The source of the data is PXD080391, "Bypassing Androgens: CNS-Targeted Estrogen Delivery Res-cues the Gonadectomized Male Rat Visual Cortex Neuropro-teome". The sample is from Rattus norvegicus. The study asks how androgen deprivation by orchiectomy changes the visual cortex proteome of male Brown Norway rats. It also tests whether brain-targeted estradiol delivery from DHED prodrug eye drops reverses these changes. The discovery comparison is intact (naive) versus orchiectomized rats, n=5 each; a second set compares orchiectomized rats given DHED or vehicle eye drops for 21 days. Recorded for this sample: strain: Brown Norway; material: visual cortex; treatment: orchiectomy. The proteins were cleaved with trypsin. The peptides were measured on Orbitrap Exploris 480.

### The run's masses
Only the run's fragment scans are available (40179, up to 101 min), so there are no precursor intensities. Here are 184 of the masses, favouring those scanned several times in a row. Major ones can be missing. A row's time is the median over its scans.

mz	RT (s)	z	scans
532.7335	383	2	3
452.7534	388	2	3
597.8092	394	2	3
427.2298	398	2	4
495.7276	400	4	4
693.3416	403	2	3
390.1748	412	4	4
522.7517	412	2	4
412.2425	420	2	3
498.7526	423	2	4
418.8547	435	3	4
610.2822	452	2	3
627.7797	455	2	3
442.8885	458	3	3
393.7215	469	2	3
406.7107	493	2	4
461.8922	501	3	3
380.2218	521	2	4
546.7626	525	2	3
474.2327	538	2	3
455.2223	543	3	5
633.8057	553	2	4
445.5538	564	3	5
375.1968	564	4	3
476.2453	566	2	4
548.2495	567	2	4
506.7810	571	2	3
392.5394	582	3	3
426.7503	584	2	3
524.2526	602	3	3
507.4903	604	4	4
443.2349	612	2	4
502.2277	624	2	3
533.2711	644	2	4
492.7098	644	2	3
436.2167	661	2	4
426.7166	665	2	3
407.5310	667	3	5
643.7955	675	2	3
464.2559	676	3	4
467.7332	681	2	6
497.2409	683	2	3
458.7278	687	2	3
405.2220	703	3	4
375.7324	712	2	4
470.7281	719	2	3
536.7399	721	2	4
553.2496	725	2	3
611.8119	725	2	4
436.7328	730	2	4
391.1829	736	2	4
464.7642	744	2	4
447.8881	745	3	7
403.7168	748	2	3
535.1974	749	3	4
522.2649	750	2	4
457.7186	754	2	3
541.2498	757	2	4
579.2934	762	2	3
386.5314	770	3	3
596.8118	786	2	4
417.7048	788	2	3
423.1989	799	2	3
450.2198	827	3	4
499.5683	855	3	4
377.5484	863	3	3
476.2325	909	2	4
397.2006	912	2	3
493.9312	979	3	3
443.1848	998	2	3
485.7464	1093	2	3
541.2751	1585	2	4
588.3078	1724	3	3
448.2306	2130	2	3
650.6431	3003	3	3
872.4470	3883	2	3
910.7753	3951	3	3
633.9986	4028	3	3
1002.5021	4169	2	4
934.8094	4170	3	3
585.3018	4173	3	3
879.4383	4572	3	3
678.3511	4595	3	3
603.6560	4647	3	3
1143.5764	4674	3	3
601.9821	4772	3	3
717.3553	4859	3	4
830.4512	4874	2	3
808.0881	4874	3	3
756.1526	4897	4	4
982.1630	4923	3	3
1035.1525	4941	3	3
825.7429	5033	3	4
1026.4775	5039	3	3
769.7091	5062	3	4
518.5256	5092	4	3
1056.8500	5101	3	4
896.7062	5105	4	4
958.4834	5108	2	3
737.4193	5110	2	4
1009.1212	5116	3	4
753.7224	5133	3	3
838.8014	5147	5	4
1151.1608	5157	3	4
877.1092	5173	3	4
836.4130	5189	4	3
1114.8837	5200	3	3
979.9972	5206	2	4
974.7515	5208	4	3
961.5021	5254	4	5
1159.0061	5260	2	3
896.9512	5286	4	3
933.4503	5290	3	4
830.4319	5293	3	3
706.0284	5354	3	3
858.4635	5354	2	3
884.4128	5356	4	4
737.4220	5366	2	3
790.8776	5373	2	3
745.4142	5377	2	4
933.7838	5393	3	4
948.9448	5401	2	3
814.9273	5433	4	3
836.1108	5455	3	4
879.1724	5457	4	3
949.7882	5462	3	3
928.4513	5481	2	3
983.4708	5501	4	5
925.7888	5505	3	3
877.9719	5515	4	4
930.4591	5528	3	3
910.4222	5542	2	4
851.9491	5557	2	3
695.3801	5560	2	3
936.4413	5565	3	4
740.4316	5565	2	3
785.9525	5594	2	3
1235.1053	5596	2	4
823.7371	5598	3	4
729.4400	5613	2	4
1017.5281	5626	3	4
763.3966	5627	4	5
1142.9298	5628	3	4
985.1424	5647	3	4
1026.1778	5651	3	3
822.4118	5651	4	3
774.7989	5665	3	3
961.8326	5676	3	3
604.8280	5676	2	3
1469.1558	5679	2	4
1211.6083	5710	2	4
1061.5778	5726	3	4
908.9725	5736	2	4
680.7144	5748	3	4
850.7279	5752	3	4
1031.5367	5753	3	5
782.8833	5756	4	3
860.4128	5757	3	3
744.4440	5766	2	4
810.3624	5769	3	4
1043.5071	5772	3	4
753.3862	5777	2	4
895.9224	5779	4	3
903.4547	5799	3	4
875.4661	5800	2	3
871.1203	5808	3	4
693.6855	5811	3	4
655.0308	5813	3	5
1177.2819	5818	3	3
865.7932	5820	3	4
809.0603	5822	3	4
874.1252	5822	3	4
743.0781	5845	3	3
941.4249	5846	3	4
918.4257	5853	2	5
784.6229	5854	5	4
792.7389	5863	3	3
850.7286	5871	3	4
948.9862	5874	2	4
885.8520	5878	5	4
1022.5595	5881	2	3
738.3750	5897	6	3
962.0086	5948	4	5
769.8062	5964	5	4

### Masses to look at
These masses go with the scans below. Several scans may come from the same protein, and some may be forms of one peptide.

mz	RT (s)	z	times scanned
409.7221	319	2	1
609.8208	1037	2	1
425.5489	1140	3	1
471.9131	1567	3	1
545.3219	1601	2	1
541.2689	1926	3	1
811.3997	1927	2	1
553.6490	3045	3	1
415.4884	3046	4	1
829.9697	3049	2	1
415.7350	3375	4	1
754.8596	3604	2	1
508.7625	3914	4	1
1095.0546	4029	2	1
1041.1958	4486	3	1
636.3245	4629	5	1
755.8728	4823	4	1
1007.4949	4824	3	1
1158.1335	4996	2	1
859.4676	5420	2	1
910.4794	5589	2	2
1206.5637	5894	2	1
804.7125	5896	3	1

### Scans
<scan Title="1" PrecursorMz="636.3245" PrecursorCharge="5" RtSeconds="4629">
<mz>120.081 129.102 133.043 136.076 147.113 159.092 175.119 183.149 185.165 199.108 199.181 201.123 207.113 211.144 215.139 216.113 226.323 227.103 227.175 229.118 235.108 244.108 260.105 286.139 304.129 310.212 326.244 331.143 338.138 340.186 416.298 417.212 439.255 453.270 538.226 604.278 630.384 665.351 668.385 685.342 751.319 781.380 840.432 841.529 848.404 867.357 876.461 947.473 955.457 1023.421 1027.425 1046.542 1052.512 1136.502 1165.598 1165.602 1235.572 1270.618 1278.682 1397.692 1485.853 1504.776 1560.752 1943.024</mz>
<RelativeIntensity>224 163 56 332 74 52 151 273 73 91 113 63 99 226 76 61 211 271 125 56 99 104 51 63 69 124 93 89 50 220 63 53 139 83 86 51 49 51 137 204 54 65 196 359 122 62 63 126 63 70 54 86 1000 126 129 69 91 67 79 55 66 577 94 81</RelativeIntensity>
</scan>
Putative IDs: none found

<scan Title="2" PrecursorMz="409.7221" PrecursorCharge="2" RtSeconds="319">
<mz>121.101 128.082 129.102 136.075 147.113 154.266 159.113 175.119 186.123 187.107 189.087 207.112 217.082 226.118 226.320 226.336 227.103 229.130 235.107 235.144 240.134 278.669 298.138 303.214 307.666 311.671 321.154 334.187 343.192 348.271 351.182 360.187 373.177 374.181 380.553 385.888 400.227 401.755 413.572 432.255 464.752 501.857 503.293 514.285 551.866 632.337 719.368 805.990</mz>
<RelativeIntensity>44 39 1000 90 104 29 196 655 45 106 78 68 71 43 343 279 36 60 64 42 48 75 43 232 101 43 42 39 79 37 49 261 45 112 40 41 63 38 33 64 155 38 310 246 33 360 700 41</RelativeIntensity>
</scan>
Putative IDs:
1. VSEAEKR (prob. 0.99)
From: Endophilin-B2 (Sh3glb2, Q5PPJ9)
What each peak is: [(159.113, "a2"), (175.119, "y1"), (187.107, "b2"), (189.087, "internal-SE-CO"), (217.082, "internal-SE"), (298.138, "b3-H2O"), (303.214, "y2"), (307.666, "y5-H2O++"), (351.182, "y6-H2O++"), (360.187, "y6++"), (432.255, "y3"), (503.293, "y4"), (632.337, "y5"), (719.368, "y6")]

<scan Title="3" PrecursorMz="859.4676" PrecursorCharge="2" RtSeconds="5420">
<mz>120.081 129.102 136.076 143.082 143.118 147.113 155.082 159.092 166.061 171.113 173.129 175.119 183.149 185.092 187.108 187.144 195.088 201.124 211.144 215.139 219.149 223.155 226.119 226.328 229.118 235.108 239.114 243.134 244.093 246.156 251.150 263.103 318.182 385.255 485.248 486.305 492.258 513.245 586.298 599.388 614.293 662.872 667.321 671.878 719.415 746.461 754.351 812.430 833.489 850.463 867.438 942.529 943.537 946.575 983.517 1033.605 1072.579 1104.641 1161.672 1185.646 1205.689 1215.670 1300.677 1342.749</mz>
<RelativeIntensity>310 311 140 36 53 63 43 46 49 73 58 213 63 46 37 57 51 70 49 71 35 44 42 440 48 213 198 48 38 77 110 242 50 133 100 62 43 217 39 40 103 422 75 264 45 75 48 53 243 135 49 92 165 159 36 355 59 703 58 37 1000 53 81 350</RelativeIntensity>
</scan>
Putative IDs:
1. DFIHTASLSFLTPLR (prob. 0.99)
From: Endophilin-B2 (Sh3glb2, Q5PPJ9)
What each peak is: [(120.081, "F immonium"), (173.129, "internal-SL-CO"), (175.119, "y1"), (183.149, "internal-PL-CO"), (187.144, "internal-LT-CO"), (201.124, "internal-SL"), (211.144, "internal-PL"), (215.139, "internal-LT"), (223.155, "internal-IH-CO"), (235.108, "a2"), (239.114, "internal-HT"), (251.150, "internal-IH"), (263.103, "b2"), (385.255, "y3"), (485.248, "a4"), (486.305, "y4"), (513.245, "b4"), (586.298, "a5"), (599.388, "y5"), (614.293, "b5"), (662.872, "y12-H2O++"), (667.321, "b6-H2O"), (671.878, "y12++"), (719.415, "y13-H2O++"), (746.461, "y6"), (754.351, "b7-H2O"), (833.489, "y7"), (850.463, "parent-H2O++"), (867.438, "b8-H2O"), (946.575, "y8"), (1033.605, "y9"), (1104.641, "y10"), (1205.689, "y11"), (1342.749, "y12")]

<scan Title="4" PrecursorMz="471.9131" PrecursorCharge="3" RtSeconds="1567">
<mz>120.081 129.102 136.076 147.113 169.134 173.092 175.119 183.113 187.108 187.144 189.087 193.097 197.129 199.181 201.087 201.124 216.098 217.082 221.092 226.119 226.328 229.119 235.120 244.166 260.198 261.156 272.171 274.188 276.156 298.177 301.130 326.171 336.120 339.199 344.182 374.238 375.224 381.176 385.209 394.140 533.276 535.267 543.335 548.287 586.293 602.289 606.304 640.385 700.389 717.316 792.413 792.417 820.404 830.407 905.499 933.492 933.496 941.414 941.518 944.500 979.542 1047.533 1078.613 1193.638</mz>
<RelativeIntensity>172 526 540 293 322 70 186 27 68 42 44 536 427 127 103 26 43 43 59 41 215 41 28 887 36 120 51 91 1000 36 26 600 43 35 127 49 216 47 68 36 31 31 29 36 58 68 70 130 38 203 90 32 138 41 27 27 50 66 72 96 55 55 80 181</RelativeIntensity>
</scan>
Putative IDs:
1. GYDVTRNPHLNK (prob. 0.99)
From: Malic enzyme (Me3, A0A0G2K4C6)
What each peak is: [(129.102, "y1-H2O"), (136.076, "Y immonium"), (147.113, "y1"), (193.097, "a2"), (221.092, "b2"), (261.156, "y2"), (336.120, "b3"), (374.238, "y3"), (979.542, "y8"), (1078.613, "y9"), (1193.638, "y10")]

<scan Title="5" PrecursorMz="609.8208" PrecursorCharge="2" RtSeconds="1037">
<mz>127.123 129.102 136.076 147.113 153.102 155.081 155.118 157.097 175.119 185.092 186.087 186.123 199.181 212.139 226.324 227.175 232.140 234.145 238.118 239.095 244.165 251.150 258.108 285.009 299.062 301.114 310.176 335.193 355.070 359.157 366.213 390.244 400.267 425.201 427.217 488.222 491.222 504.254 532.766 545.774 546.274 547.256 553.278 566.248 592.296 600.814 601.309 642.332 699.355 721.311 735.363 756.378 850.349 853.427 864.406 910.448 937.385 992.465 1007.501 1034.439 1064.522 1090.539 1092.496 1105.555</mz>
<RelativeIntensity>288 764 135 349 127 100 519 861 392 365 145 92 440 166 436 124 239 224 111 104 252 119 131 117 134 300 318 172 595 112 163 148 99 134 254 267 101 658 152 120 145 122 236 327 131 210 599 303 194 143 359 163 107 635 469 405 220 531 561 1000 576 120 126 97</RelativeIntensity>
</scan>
Putative IDs:
1. ILQESEEKRS (prob. 0.99)
From: Protein PIGBOS1 (Pigbos1, C0HLN0)
What each peak is: [(199.181, "a2"), (227.175, "b2"), (390.244, "y3"), (488.222, "y8-NH3++"), (553.278, "y9++"), (600.814, "parent-H2O++"), (601.309, "parent-NH3++"), (735.363, "y6"), (864.406, "y7"), (992.465, "y8"), (1105.555, "y9")]

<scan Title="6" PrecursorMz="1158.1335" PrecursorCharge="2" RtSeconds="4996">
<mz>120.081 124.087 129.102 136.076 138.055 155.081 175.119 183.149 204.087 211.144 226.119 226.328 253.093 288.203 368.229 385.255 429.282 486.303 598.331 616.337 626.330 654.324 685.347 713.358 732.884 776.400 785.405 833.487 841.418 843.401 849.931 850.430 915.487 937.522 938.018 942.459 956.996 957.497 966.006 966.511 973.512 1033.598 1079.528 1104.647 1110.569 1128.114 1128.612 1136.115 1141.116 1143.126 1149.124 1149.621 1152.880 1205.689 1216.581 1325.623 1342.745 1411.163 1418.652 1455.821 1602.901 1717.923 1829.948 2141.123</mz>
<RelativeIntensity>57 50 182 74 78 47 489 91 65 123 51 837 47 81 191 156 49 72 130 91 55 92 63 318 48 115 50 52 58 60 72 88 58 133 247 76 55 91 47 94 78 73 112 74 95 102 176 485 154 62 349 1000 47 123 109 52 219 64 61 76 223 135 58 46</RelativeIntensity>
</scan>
Compared with scan 3, this peptide measures about 597.33 Da heavier. The peaks in common include scan 3's y1, y3, y4, y7, y9, y10, y11 and y12. Shifted by that mass: scan 3's b4 to 1110.569 (b10 here).
Putative IDs:
1. LGAAERDFIHTASLSFLTPLR (prob. 0.99)
From: Endophilin-B2 (Sh3glb2, Q5PPJ9)
What each peak is: [(120.081, "F immonium"), (175.119, "y1"), (183.149, "internal-PL-CO"), (211.144, "internal-PL"), (288.203, "y2"), (368.229, "y3-NH3"), (385.255, "y3"), (486.303, "y4"), (598.331, "b6"), (685.347, "b13++"), (713.358, "b7"), (732.884, "b14-H2O++"), (776.400, "b15-H2O++"), (785.405, "b15++"), (833.487, "y7"), (843.401, "b8-NH3"), (849.931, "b16-H2O++"), (850.430, "b16-NH3++"), (915.487, "b17++"), (937.522, "y16++"), (938.018, "y16++ iso1"), (956.996, "b18-H2O++"), (957.497, "b18-NH3++"), (966.006, "b18++"), (966.511, "b18++ iso1"), (973.512, "b9"), (1033.598, "y9"), (1104.647, "y10"), (1110.569, "b10"), (1149.124, "parent-H2O++"), (1149.621, "parent-NH3++"), (1205.689, "y11"), (1342.745, "y12"), (1455.821, "y13"), (1602.901, "y14"), (1717.923, "y15"), (1829.948, "b17"), (2141.123, "b20")]

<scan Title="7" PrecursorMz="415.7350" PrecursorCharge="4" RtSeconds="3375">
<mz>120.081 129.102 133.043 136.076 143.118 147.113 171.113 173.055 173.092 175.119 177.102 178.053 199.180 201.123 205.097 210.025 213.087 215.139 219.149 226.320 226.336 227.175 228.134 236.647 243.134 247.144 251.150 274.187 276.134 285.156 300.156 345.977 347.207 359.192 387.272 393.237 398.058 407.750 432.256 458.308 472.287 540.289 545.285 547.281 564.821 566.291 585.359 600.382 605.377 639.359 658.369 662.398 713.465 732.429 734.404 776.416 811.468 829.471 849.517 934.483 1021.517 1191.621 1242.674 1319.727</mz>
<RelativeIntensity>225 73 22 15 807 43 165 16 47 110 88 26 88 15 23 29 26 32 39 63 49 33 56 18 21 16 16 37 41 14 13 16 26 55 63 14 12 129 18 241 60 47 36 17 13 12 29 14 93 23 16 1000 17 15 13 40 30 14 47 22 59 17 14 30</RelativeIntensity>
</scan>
Putative IDs:
1. LLLEGISSAHVN[+0.9840]HLR (prob. 0.85)
2. none of these (prob. 0.15)
From: Endophilin-B2 (Sh3glb2, Q5PPJ9)
What each peak is: [(175.119, "y1"), (199.180, "a2"), (227.175, "b2"), (359.192, "y13++++"), (540.289, "y4"), (639.359, "y5"), (734.404, "b14-H2O++"), (776.416, "y6"), (934.483, "y8"), (1021.517, "y9"), (1191.621, "y11")]

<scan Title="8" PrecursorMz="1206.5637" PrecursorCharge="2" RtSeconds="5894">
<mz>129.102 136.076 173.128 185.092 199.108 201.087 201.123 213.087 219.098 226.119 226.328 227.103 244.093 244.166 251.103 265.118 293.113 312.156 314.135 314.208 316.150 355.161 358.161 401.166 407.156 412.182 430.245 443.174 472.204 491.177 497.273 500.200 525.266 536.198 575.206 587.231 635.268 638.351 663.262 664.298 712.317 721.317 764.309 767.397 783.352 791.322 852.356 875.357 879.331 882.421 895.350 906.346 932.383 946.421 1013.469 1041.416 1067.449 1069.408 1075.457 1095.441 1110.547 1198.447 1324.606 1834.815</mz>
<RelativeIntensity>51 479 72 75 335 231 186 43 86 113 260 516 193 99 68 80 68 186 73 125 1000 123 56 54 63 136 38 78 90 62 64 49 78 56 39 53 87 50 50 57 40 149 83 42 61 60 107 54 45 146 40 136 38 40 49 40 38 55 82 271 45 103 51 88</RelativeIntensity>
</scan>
Putative IDs:
1. SLIYTPDYDSFSLDTYTWPK (prob. 0.90)
From: Malic enzyme (Me3, A0A0G2K4C6)
What each peak is: [(129.102, "y1-H2O"), (136.076, "Y immonium"), (173.128, "a2"), (201.123, "b2"), (244.166, "y2"), (314.208, "b3"), (430.245, "y3"), (1110.547, "y9"), (1834.815, "y15")]

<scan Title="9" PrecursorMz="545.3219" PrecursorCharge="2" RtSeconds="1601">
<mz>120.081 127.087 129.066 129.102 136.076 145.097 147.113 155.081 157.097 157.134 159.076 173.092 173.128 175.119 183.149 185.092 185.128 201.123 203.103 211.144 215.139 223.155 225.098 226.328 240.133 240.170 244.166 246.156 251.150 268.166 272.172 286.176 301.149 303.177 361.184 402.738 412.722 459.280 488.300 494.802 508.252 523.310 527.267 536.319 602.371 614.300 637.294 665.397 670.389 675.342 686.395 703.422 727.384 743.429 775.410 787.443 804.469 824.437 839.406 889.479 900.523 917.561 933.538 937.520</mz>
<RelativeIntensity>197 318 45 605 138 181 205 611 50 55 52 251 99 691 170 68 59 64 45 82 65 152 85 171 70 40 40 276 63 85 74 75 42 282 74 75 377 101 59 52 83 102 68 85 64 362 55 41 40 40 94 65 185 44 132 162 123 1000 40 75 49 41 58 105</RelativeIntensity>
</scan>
Putative IDs:
1. TAITTASIRR (prob. 0.99)
From: Hyccin PI4KA lipid kinase complex subunit 2 (Hycc2, A0ABK0LQQ4)
What each peak is: [(145.097, "a2"), (155.081, "b2-H2O"), (173.092, "b2"), (175.119, "y1"), (268.166, "b3-H2O"), (286.176, "b3"), (402.738, "y7++"), (459.280, "y8++"), (494.802, "y9++"), (536.319, "parent-H2O++"), (602.371, "y5"), (686.395, "y6-NH3"), (703.422, "y6"), (787.443, "y7-NH3"), (804.469, "y7"), (900.523, "y8-NH3"), (917.561, "y8")]
Probably co-isolated: GPLPLSSQHR (2+), giving y4 527.267, y5 614.300, y6 727.384, y7 824.437, y8 937.520

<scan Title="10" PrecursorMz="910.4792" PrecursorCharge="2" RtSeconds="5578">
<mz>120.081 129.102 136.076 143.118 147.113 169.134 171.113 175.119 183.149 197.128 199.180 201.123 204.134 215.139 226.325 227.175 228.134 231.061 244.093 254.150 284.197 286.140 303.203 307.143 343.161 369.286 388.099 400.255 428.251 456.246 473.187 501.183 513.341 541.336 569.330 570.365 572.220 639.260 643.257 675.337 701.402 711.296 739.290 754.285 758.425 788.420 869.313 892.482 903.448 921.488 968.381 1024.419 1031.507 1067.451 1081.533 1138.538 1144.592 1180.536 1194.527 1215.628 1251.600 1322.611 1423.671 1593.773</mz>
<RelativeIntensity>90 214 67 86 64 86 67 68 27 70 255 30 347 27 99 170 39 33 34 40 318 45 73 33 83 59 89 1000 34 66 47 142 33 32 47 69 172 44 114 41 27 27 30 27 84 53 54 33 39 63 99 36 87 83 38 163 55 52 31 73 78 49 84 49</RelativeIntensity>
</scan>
Putative IDs:
1. ILGLGDLGC[+57.0215]YGMGIPVGK (prob. 0.99)
From: Malic enzyme (Me3, A0A0G2K4C6)
What each peak is: [(129.102, "y1-H2O"), (136.076, "Y immonium"), (143.118, "internal-LG-CO"), (147.113, "y1"), (169.134, "internal-PV-CO"), (171.113, "internal-LG"), (197.128, "internal-PV"), (199.180, "a2"), (204.134, "y2"), (227.175, "b2"), (228.134, "internal-GLG"), (254.150, "internal-PVG"), (284.197, "b3"), (286.140, "internal-LGD"), (303.203, "y3"), (343.161, "internal-GLGD"), (400.255, "y4"), (513.341, "y5"), (541.336, "a6"), (569.330, "b6"), (570.365, "y6"), (701.402, "y7"), (758.425, "y8"), (921.488, "y9"), (1138.538, "y11"), (1423.671, "y14"), (1593.773, "y16")]
Probably co-isolated: MTDQEAIQDLWQWR (2+), giving y1 175.119, y4 675.337, y5 788.420, y6 903.448, y7 1031.507, y8 1144.592, y9 1215.628

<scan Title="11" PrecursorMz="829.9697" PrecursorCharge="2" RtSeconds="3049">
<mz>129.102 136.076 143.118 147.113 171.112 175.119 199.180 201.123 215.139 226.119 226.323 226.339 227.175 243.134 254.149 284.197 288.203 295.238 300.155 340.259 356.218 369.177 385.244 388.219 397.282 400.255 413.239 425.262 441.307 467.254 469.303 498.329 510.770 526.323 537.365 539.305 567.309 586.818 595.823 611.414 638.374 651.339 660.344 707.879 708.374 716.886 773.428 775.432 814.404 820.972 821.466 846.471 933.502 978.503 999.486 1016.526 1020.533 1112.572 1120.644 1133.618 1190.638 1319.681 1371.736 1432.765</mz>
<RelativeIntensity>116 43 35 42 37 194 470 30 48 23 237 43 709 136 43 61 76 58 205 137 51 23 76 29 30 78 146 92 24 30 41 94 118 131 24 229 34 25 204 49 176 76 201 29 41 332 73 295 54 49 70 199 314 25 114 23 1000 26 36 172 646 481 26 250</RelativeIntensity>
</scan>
Compared with scan 7, this peptide measures about 0.99 Da lighter. Recurring here: that scan's b2 and y1. Moved by the same mass: scan 7's y4 to 539.305, y5 to 638.374, y6 to 775.432, y8 to 933.502, y9 to 1020.533.
Putative IDs:
1. LLLEGISSAHVNHLR (prob. 0.99)
From: Endophilin-B2 (Sh3glb2, Q5PPJ9)
What each peak is: [(143.118, "internal-GI-CO"), (171.112, "internal-GI"), (175.119, "y1"), (199.180, "a2"), (201.123, "internal-IS"), (215.139, "internal-LE-CO"), (227.175, "b2"), (243.134, "internal-LE"), (288.203, "y2"), (300.155, "internal-LEG"), (340.259, "b3"), (356.218, "internal-LLE"), (413.239, "internal-LLEG"), (425.262, "y3"), (441.307, "a4"), (467.254, "y8++"), (469.303, "b4"), (498.329, "a5"), (510.770, "y9++"), (526.323, "b5"), (539.305, "y4"), (567.309, "y10++"), (586.818, "y11-H2O++"), (595.823, "y11++"), (638.374, "y5"), (651.339, "y12-H2O++"), (660.344, "y12++"), (707.879, "y13-H2O++"), (708.374, "y13-NH3++"), (716.886, "y13++"), (773.428, "y14++"), (775.432, "y6"), (820.972, "parent-H2O++"), (821.466, "parent-H2O++ iso1"), (846.471, "y7"), (933.502, "y8"), (1020.533, "y9"), (1120.644, "b11"), (1133.618, "y10"), (1190.638, "y11"), (1319.681, "y12"), (1371.736, "b13"), (1432.765, "y13")]

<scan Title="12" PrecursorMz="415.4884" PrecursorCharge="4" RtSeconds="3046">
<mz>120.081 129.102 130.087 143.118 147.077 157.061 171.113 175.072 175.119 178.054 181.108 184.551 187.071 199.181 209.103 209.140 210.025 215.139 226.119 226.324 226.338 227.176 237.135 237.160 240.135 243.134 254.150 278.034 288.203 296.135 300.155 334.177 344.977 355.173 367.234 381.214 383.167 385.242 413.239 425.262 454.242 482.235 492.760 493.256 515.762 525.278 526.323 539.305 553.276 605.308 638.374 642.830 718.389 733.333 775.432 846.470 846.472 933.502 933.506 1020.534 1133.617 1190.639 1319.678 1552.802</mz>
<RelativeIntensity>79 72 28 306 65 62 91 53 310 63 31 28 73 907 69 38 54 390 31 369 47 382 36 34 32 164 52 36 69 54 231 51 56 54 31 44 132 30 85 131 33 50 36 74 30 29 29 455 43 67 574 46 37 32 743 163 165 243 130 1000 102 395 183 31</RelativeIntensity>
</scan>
The same neutral mass as scan 11, in a different charge state and at about the same time. Shared peaks include that scan's y5, y6, y7, y8, y9, y10, y11 and y12.
Putative IDs:
1. LLLEGISSAHVNHLR (prob. 0.99)
From: Endophilin-B2 (Sh3glb2, Q5PPJ9)
What each peak is: [(143.118, "internal-GI-CO"), (147.077, "internal-SS-CO"), (157.061, "internal-SS-H2O"), (171.113, "internal-GI"), (175.072, "internal-SS"), (175.119, "y1"), (181.108, "internal-AH-CO"), (187.071, "internal-EG"), (199.181, "a2"), (209.103, "internal-AH"), (209.140, "internal-HV-CO"), (215.139, "internal-LE-CO"), (227.176, "b2"), (237.135, "internal-HV"), (243.134, "internal-LE"), (288.203, "y2"), (296.135, "internal-SAH"), (300.155, "internal-LEG"), (383.167, "internal-SSAH"), (413.239, "internal-LLEG"), (425.262, "y3"), (526.323, "b5"), (539.305, "y4"), (638.374, "y5"), (775.432, "y6"), (846.470, "y7"), (933.502, "y8"), (1020.534, "y9"), (1133.617, "y10"), (1190.639, "y11"), (1319.678, "y12")]

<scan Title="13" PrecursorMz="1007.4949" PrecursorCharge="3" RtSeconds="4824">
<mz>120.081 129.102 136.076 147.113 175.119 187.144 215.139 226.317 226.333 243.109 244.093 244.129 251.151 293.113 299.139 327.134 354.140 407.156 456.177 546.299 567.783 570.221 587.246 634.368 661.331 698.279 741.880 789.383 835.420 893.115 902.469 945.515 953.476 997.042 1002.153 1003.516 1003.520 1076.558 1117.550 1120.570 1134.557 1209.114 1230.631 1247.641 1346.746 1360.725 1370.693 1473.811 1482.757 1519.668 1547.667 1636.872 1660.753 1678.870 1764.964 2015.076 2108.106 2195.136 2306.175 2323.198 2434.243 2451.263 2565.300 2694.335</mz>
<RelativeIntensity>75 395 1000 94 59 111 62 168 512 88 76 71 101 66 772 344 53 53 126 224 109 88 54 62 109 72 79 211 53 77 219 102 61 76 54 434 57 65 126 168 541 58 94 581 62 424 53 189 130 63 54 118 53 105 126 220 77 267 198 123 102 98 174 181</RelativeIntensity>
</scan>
Putative IDs:
1. YYENQQSDLDKYIILMTLQDRNEK (prob. 0.99)
From: Malic enzyme (Me3, A0A0G2K4C6)
What each peak is: [(129.102, "y1-H2O"), (136.076, "Y immonium"), (147.113, "y1"), (187.144, "internal-TL-CO"), (215.139, "internal-TL"), (243.109, "internal-NQ"), (244.093, "internal-EN"), (244.129, "internal-DK"), (293.113, "internal-YE"), (299.139, "a2"), (327.134, "b2"), (407.156, "internal-YEN"), (456.177, "b3"), (546.299, "y4"), (567.783, "y9++"), (570.221, "b4"), (661.331, "y5"), (698.279, "b5"), (789.383, "y6"), (902.469, "y7"), (997.042, "y16++"), (1003.516, "y8"), (1134.557, "y9"), (1247.641, "y10"), (1360.725, "y11"), (1473.811, "y12"), (1519.668, "a12"), (1547.667, "b12"), (1636.872, "y13"), (1660.753, "b13"), (1764.964, "y14"), (2108.106, "y17"), (2195.136, "y18"), (2306.175, "y19-NH3"), (2323.198, "y19"), (2434.243, "y20-NH3"), (2451.263, "y20"), (2565.300, "y21"), (2694.335, "y22")]

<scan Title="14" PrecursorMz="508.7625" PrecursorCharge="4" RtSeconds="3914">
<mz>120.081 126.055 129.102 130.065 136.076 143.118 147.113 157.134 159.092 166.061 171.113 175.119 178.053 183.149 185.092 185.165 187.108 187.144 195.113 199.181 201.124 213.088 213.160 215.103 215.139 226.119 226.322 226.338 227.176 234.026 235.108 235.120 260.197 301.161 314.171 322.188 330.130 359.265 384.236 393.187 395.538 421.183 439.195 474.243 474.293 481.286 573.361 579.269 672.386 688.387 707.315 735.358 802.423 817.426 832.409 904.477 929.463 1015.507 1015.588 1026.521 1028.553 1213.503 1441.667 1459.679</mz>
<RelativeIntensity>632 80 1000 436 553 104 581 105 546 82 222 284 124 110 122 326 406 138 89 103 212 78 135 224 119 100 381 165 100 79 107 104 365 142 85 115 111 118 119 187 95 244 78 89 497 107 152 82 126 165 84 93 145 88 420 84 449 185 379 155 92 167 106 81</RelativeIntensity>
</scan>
Putative IDs:
1. ETAHWKPPPWNDVDVLK (prob. 0.99)
From: NADH dehydrogenase [ubiquinone] iron-sulfur protein 2, mitochondrial (Ndufs2, Q641Y2)
What each peak is: [(129.102, "y1-H2O"), (147.113, "y1"), (159.092, "W immonium"), (213.088, "b2-H2O"), (260.197, "y2"), (314.171, "internal-VDV"), (330.130, "internal-DVD"), (359.265, "y3"), (421.183, "b4-H2O"), (439.195, "b4"), (474.243, "b8++"), (474.293, "y4"), (573.361, "y5"), (688.387, "y6"), (707.315, "internal-PPPWND"), (735.358, "b6-H2O"), (832.409, "b7-H2O"), (929.463, "b8-H2O"), (1026.521, "b9-H2O"), (1441.667, "b12-H2O"), (1459.679, "b12")]

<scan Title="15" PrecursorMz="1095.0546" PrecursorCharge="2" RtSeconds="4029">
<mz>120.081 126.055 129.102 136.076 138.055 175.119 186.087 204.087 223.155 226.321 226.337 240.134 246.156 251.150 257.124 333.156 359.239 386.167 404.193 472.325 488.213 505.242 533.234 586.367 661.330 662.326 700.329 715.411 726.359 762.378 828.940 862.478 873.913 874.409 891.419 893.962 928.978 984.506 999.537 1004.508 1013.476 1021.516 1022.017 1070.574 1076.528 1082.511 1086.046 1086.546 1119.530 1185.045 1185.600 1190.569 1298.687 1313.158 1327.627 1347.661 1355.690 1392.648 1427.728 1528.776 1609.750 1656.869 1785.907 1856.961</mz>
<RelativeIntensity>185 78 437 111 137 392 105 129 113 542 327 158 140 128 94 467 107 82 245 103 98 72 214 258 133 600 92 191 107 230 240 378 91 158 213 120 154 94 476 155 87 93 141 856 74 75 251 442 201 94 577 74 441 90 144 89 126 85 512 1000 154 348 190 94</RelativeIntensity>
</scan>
Putative IDs:
1. FGQAEKTELDAHFENLLAR (prob. 0.99)
From: Endophilin-B2 (Sh3glb2, Q5PPJ9)
What each peak is: [(120.081, "F immonium"), (175.119, "y1"), (186.087, "internal-GQ"), (246.156, "y2"), (257.124, "internal-GQA"), (333.156, "b3"), (359.239, "y3"), (386.167, "internal-GQAE"), (404.193, "b4"), (472.325, "y4"), (505.242, "a5"), (533.234, "b5"), (586.367, "y5"), (661.330, "b6"), (715.411, "y6"), (762.378, "b7"), (828.940, "y14++"), (862.478, "y7"), (891.419, "b8"), (928.978, "y16++"), (999.537, "y8"), (1004.508, "b9"), (1021.516, "y18++"), (1022.017, "y18++ iso1"), (1070.574, "y9"), (1086.046, "parent-H2O++"), (1086.546, "parent-NH3++"), (1119.530, "b10"), (1185.600, "y10"), (1190.569, "b11"), (1298.687, "y11"), (1327.627, "b12"), (1427.728, "y12"), (1528.776, "y13"), (1656.869, "y14"), (1785.907, "y15"), (1856.961, "y16")]

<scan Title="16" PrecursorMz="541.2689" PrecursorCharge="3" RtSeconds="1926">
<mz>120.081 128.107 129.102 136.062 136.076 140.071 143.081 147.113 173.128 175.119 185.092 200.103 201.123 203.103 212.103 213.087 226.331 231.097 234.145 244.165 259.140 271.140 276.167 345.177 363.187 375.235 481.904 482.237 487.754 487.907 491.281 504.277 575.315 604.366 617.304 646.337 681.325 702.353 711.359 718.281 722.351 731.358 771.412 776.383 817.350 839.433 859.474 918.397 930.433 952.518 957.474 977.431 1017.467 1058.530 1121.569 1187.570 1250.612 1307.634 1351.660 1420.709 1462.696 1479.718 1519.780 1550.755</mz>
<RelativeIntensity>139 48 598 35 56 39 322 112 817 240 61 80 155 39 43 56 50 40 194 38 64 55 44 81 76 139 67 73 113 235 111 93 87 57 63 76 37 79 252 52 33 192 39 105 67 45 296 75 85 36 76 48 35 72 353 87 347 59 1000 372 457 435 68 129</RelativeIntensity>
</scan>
Putative IDs:
1. AAQTEFDRQAEVTR (prob. 0.99)
From: Endophilin-B2 (Sh3glb2, Q5PPJ9)
What each peak is: [(120.081, "F immonium"), (143.081, "b2"), (175.119, "y1"), (200.103, "internal-AQ"), (203.103, "internal-TE-CO"), (213.087, "internal-TE-H2O"), (231.097, "internal-TE"), (259.140, "y2-NH3"), (271.140, "b3"), (276.167, "y2"), (375.235, "y3"), (487.754, "y8++"), (504.277, "y4"), (575.315, "y5"), (731.358, "y12-H2O++"), (859.474, "y7"), (957.474, "y8-NH3"), (1121.569, "y9"), (1250.612, "y10"), (1351.660, "y11"), (1462.696, "y12-NH3"), (1479.718, "y12"), (1550.755, "y13")]
Probably co-isolated: TVEMRDGEVIKESK (3+), giving y1 147.113, b2 201.123, y2 234.145, y3 363.187, y4 491.281, y5 604.366, b5 617.304, b8 918.397, b9 1017.467, y12 1420.709, y13 1519.780

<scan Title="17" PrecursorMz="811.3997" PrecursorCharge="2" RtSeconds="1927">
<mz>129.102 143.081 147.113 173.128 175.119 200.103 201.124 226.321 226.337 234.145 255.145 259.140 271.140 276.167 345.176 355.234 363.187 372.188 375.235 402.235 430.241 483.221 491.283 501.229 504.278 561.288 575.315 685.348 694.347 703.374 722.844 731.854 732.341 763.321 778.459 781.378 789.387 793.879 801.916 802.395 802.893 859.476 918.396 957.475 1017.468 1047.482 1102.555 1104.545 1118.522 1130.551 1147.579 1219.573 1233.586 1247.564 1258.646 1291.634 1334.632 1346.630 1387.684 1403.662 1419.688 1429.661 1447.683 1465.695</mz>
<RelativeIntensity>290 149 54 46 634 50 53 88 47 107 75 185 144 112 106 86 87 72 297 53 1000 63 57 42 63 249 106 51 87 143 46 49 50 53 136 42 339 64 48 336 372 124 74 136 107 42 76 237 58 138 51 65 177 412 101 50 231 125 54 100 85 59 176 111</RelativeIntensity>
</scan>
The same neutral mass as scan 16, in a different charge state and at about the same time. Recurring here: scan 16's b2, b3, y1, y2, y3, y4, y5 and y7.
Putative IDs:
1. AAQTEFDRQAEVTR (prob. 0.99)
From: Endophilin-B2 (Sh3glb2, Q5PPJ9)
What each peak is: [(143.081, "b2"), (173.128, "internal-VT-CO"), (175.119, "y1"), (200.103, "internal-AQ"), (201.124, "internal-VT"), (259.140, "y2-NH3"), (271.140, "b3"), (276.167, "y2"), (372.188, "b4"), (375.235, "y3"), (430.241, "y7++"), (483.221, "b5-H2O"), (501.229, "b5"), (504.278, "y4"), (561.288, "y9++"), (575.315, "y5"), (703.374, "y6"), (731.854, "y12-NH3++"), (763.321, "b7"), (802.395, "parent-H2O++"), (802.893, "parent-NH3++"), (859.476, "y7"), (957.475, "y8-NH3"), (1047.482, "b9"), (1104.545, "y9-NH3"), (1118.522, "b10"), (1219.573, "a11"), (1233.586, "y10-NH3"), (1247.564, "b11"), (1334.632, "y11-NH3"), (1346.630, "b12"), (1419.688, "a13"), (1429.661, "b13-H2O"), (1447.683, "b13")]

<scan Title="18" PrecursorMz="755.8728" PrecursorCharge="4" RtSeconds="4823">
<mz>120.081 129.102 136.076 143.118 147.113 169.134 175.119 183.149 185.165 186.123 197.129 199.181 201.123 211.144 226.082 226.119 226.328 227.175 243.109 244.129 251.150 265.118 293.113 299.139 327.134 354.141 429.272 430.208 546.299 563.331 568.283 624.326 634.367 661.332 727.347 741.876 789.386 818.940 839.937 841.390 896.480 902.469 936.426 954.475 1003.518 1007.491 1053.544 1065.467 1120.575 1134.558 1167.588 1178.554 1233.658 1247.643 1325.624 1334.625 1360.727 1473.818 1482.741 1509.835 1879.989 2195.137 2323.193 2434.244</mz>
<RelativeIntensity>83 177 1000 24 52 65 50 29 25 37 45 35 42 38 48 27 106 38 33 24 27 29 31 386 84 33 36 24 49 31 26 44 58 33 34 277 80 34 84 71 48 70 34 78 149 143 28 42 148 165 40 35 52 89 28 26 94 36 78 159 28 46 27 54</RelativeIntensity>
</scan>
Same neutral mass as scan 13, in a different charge state and at about the same time. Shared peaks include that scan's y7, y8, y9, y10, y11, y12, y18 and y19.
Putative IDs:
1. YYENQQSDLDKYIILMTLQDRNEK (prob. 0.99)
From: Malic enzyme (Me3, A0A0G2K4C6)
What each peak is: [(129.102, "y1-H2O"), (136.076, "Y immonium"), (147.113, "y1"), (199.181, "internal-II-CO"), (227.175, "internal-II"), (243.109, "internal-NQ"), (244.129, "internal-DK"), (265.118, "internal-YE-CO"), (293.113, "internal-YE"), (299.139, "a2"), (327.134, "b2"), (546.299, "y4"), (624.326, "y10++"), (661.332, "y5"), (789.386, "y6"), (818.940, "y13++"), (902.469, "y7"), (1003.518, "y8"), (1007.491, "parent+++"), (1134.558, "y9"), (1247.643, "y10"), (1360.727, "y11"), (1473.818, "y12"), (1879.989, "y15"), (2195.137, "y18"), (2323.193, "y19"), (2434.244, "y20-NH3")]

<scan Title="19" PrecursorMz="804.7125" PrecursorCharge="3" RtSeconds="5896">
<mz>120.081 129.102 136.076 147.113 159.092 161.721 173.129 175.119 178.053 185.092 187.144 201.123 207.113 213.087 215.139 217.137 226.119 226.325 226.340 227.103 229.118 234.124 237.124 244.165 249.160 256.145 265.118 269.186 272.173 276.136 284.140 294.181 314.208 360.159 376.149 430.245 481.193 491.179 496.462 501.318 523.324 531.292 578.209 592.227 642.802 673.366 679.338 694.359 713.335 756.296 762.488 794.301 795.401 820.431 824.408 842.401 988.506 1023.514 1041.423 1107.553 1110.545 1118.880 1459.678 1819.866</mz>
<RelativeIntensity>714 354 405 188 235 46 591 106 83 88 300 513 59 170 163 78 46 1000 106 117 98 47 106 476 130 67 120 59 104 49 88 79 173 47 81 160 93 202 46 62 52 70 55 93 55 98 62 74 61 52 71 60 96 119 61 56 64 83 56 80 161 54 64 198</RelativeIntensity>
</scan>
Same neutral mass as scan 8, in a different charge state and at about the same time. Recurring here: that scan's b2, b3, y2, y3 and y9.
Putative IDs:
1. SLIYTPDYDSFSLDTYTWPK (prob. 0.99)
From: Malic enzyme (Me3, A0A0G2K4C6)
What each peak is: [(120.081, "F immonium"), (129.102, "y1-H2O"), (136.076, "Y immonium"), (147.113, "y1"), (159.092, "W immonium"), (173.129, "a2"), (185.092, "internal-PD-CO"), (201.123, "b2"), (207.113, "y3-NH3++"), (213.087, "internal-PD"), (229.118, "internal-LD"), (237.124, "internal-YT-CO"), (244.165, "y2"), (256.145, "internal-WP-CO"), (265.118, "internal-YT"), (284.140, "internal-WP"), (314.208, "b3"), (376.149, "internal-PDY"), (430.245, "y3"), (481.193, "internal-DTYT"), (491.179, "internal-PDYD"), (531.292, "y4"), (578.209, "internal-PDYDS"), (694.359, "y5"), (795.401, "y6"), (1023.514, "y8"), (1110.545, "y9"), (1459.678, "y12")]

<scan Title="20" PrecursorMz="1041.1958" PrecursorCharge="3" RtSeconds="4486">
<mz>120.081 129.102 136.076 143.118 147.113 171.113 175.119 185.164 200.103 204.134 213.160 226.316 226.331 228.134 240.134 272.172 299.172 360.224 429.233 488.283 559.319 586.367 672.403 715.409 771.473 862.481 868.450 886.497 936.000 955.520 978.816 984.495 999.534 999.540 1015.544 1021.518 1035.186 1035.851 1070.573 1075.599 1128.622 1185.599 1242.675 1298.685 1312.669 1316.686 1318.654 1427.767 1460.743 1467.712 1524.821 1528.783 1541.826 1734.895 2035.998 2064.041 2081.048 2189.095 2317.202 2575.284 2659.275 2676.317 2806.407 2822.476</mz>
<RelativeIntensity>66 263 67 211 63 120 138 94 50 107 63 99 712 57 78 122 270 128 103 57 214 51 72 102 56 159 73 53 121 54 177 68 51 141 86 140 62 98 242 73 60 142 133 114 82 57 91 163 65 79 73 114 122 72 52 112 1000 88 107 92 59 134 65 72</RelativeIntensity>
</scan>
Compared with scan 15, this peptide measures about 932.47 Da heavier. Recurring here: that scan's y6, y7, y8, y9, y10, y11, y13 and y18++.
Putative IDs:
1. AVQFTEEKFGQAEKTELDAHFENLLAR (prob. 0.99)
From: Endophilin-B2 (Sh3glb2, Q5PPJ9)
What each peak is: [(120.081, "F immonium"), (143.118, "a2"), (171.113, "b2"), (175.119, "y1"), (299.172, "b3"), (586.367, "y5"), (715.409, "y6"), (862.481, "y7"), (984.495, "y17-NH3++"), (999.540, "y8"), (1021.518, "y18++"), (1035.186, "parent-H2O+++"), (1070.573, "y9"), (1185.599, "y10"), (1298.685, "y11"), (1318.654, "b12-H2O"), (1467.712, "y25-NH3++"), (1528.783, "y13"), (2189.095, "y19"), (2317.202, "y20"), (2575.284, "y22"), (2659.275, "y23-NH3"), (2676.317, "y23")]
Probably co-isolated: VISELNGKNIEDVIAQGVGK (2+), giving y1 147.113, y2 204.134, b2 213.160, y4 360.224, b4 429.233, y5 488.283, y6 559.319, y7 672.403, y8 771.473, y9 886.497, b9 955.520, y10 1015.544, y11 1128.622, y12 1242.675, b12 1312.669, b14 1524.821, y15 1541.826

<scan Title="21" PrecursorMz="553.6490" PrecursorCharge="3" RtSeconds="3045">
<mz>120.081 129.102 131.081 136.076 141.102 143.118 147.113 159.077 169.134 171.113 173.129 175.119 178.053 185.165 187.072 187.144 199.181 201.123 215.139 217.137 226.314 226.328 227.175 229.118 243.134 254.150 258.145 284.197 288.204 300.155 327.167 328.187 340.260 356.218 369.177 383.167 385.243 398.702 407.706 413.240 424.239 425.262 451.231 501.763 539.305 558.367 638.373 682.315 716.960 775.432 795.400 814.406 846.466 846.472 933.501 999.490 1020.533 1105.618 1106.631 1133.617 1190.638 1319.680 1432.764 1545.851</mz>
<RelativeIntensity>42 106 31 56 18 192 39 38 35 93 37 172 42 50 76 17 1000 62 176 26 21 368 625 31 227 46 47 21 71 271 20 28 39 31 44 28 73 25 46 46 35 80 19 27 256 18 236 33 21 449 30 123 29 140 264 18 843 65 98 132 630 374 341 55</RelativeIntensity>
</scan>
The same neutral mass as scan 11, in a different charge state and at about the same time. Shared peaks include scan 11's y6, y7, y8, y9, y10, y11, y12 and y13.
Putative IDs:
1. LLLEGISSAHVNHLR (prob. 0.99)
From: Endophilin-B2 (Sh3glb2, Q5PPJ9)
What each peak is: [(131.081, "internal-SA-CO"), (143.118, "internal-GI-CO"), (159.077, "internal-SA"), (171.113, "internal-GI"), (173.129, "internal-IS-CO"), (175.119, "y1"), (187.072, "internal-EG"), (199.181, "a2"), (201.123, "internal-IS"), (215.139, "internal-LE-CO"), (227.175, "b2"), (243.134, "internal-LE"), (258.145, "internal-GIS"), (288.204, "y2"), (300.155, "internal-LEG"), (340.260, "b3"), (356.218, "internal-LLE"), (383.167, "internal-SSAH"), (413.240, "internal-LLEG"), (425.262, "y3"), (501.763, "y9-H2O++"), (539.305, "y4"), (638.373, "y5"), (775.432, "y6"), (846.472, "y7"), (933.501, "y8"), (1020.533, "y9"), (1133.617, "y10"), (1190.638, "y11"), (1319.680, "y12"), (1432.764, "y13"), (1545.851, "y14")]

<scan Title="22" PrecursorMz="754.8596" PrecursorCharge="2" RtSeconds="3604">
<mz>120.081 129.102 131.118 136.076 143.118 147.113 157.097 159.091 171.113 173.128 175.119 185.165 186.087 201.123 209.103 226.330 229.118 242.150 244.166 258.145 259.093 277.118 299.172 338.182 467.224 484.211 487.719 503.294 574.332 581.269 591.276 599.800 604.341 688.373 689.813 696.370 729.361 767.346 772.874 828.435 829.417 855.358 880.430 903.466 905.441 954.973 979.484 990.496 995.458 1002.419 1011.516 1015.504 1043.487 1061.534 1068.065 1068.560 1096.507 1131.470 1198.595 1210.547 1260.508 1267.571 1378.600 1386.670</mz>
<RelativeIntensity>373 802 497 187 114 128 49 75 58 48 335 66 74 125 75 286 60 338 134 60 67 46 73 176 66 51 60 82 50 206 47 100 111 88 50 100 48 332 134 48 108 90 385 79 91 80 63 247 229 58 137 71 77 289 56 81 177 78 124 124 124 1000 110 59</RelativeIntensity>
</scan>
Putative IDs:
1. LQGNTDLWNEYR (prob. 0.99)
From: RCG25289 (Epm2aip1, A6I3J2)
What each peak is: [(136.076, "Y immonium"), (159.091, "W immonium"), (175.119, "y1"), (242.150, "b2"), (299.172, "b3"), (338.182, "y2"), (467.224, "y3"), (581.269, "y4"), (767.346, "y5"), (880.430, "y6"), (995.458, "y7"), (1096.507, "y8"), (1210.547, "y9"), (1267.571, "y10"), (1378.600, "y11-NH3")]

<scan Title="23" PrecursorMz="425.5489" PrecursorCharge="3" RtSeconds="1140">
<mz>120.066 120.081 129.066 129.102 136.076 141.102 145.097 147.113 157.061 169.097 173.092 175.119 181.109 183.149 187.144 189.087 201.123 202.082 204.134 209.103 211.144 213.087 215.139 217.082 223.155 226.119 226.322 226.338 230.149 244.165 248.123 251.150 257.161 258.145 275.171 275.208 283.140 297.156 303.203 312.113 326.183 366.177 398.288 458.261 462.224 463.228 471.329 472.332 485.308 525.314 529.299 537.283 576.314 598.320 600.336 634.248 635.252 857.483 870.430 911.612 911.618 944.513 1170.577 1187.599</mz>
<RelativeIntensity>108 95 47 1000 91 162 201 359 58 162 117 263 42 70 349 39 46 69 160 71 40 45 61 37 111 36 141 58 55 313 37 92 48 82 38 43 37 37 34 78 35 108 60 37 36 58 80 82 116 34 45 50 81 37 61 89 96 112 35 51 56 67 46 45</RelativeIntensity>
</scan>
Putative IDs:
1. SNESPRDSVVGK (prob. 0.90)
From: Hyccin PI4KA lipid kinase complex subunit 2 (Hycc2, A0ABK0LQQ4)
What each peak is: [(129.102, "y1-H2O"), (147.113, "y1"), (202.082, "b2"), (204.134, "y2"), (303.203, "y3"), (537.283, "y10++"), (857.483, "y8"), (944.513, "y9"), (1170.577, "y11-NH3"), (1187.599, "y11")]

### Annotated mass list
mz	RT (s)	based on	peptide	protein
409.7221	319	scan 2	VSEAEKR	Sh3glb2
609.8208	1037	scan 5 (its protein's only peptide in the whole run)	ILQESEEKRS	Pigbos1 (rests on one peptide)
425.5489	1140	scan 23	SNESPRDSVVGK	Hycc2
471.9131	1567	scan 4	GYDVTRNPHLNK	Me3
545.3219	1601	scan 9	TAITTASIRR	Hycc2
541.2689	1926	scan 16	AAQTEFDRQAEVTR	Sh3glb2
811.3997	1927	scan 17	AAQTEFDRQAEVTR	Sh3glb2
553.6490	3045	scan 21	LLLEGISSAHVNHLR	Sh3glb2
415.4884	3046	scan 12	LLLEGISSAHVNHLR	Sh3glb2
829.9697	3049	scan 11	LLLEGISSAHVNHLR	Sh3glb2
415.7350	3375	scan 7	LLLEGISSAHVN[+0.9840]HLR	Sh3glb2
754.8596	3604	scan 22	LQGNTDLWNEYR	Epm2aip1
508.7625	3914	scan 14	ETAHWKPPPWNDVDVLK	Ndufs2
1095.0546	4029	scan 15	FGQAEKTELDAHFENLLAR	Sh3glb2
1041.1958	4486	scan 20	AVQFTEEKFGQAEKTELDAHFENLLAR	Sh3glb2
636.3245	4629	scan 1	unlabelled	-
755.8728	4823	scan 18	YYENQQSDLDKYIILMTLQDRNEK	Me3
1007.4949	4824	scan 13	YYENQQSDLDKYIILMTLQDRNEK	Me3
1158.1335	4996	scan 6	LGAAERDFIHTASLSFLTPLR	Sh3glb2
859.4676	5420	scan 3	DFIHTASLSFLTPLR	Sh3glb2
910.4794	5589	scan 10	ILGLGDLGC[+57.0215]YGMGIPVGK	Me3
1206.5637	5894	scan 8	SLIYTPDYDSFSLDTYTWPK	Me3
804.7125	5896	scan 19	SLIYTPDYDSFSLDTYTWPK	Me3

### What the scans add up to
- Scans 2, 3, 6, 7, 11, 12, 15, 16, 17, 20 and 21: 7 peptides of Endophilin-B2 (Sh3glb2, Q5PPJ9). These scans cover residues 19-45, 118-145 and 227-255 of its 404 residues.
- Scans 4, 8, 10, 13, 18 and 19: 4 peptides of Malic enzyme (Me3, A0A0G2K4C6). These scans cover residues 50-61, 96-119, 245-262 and 631-650 of its 658 residues.
- Scans 9 and 23: 2 peptides of Hyccin PI4KA lipid kinase complex subunit 2 (Hycc2, A0ABK0LQQ4). These scans cover residues 315-324 and 482-493 of its 616 residues.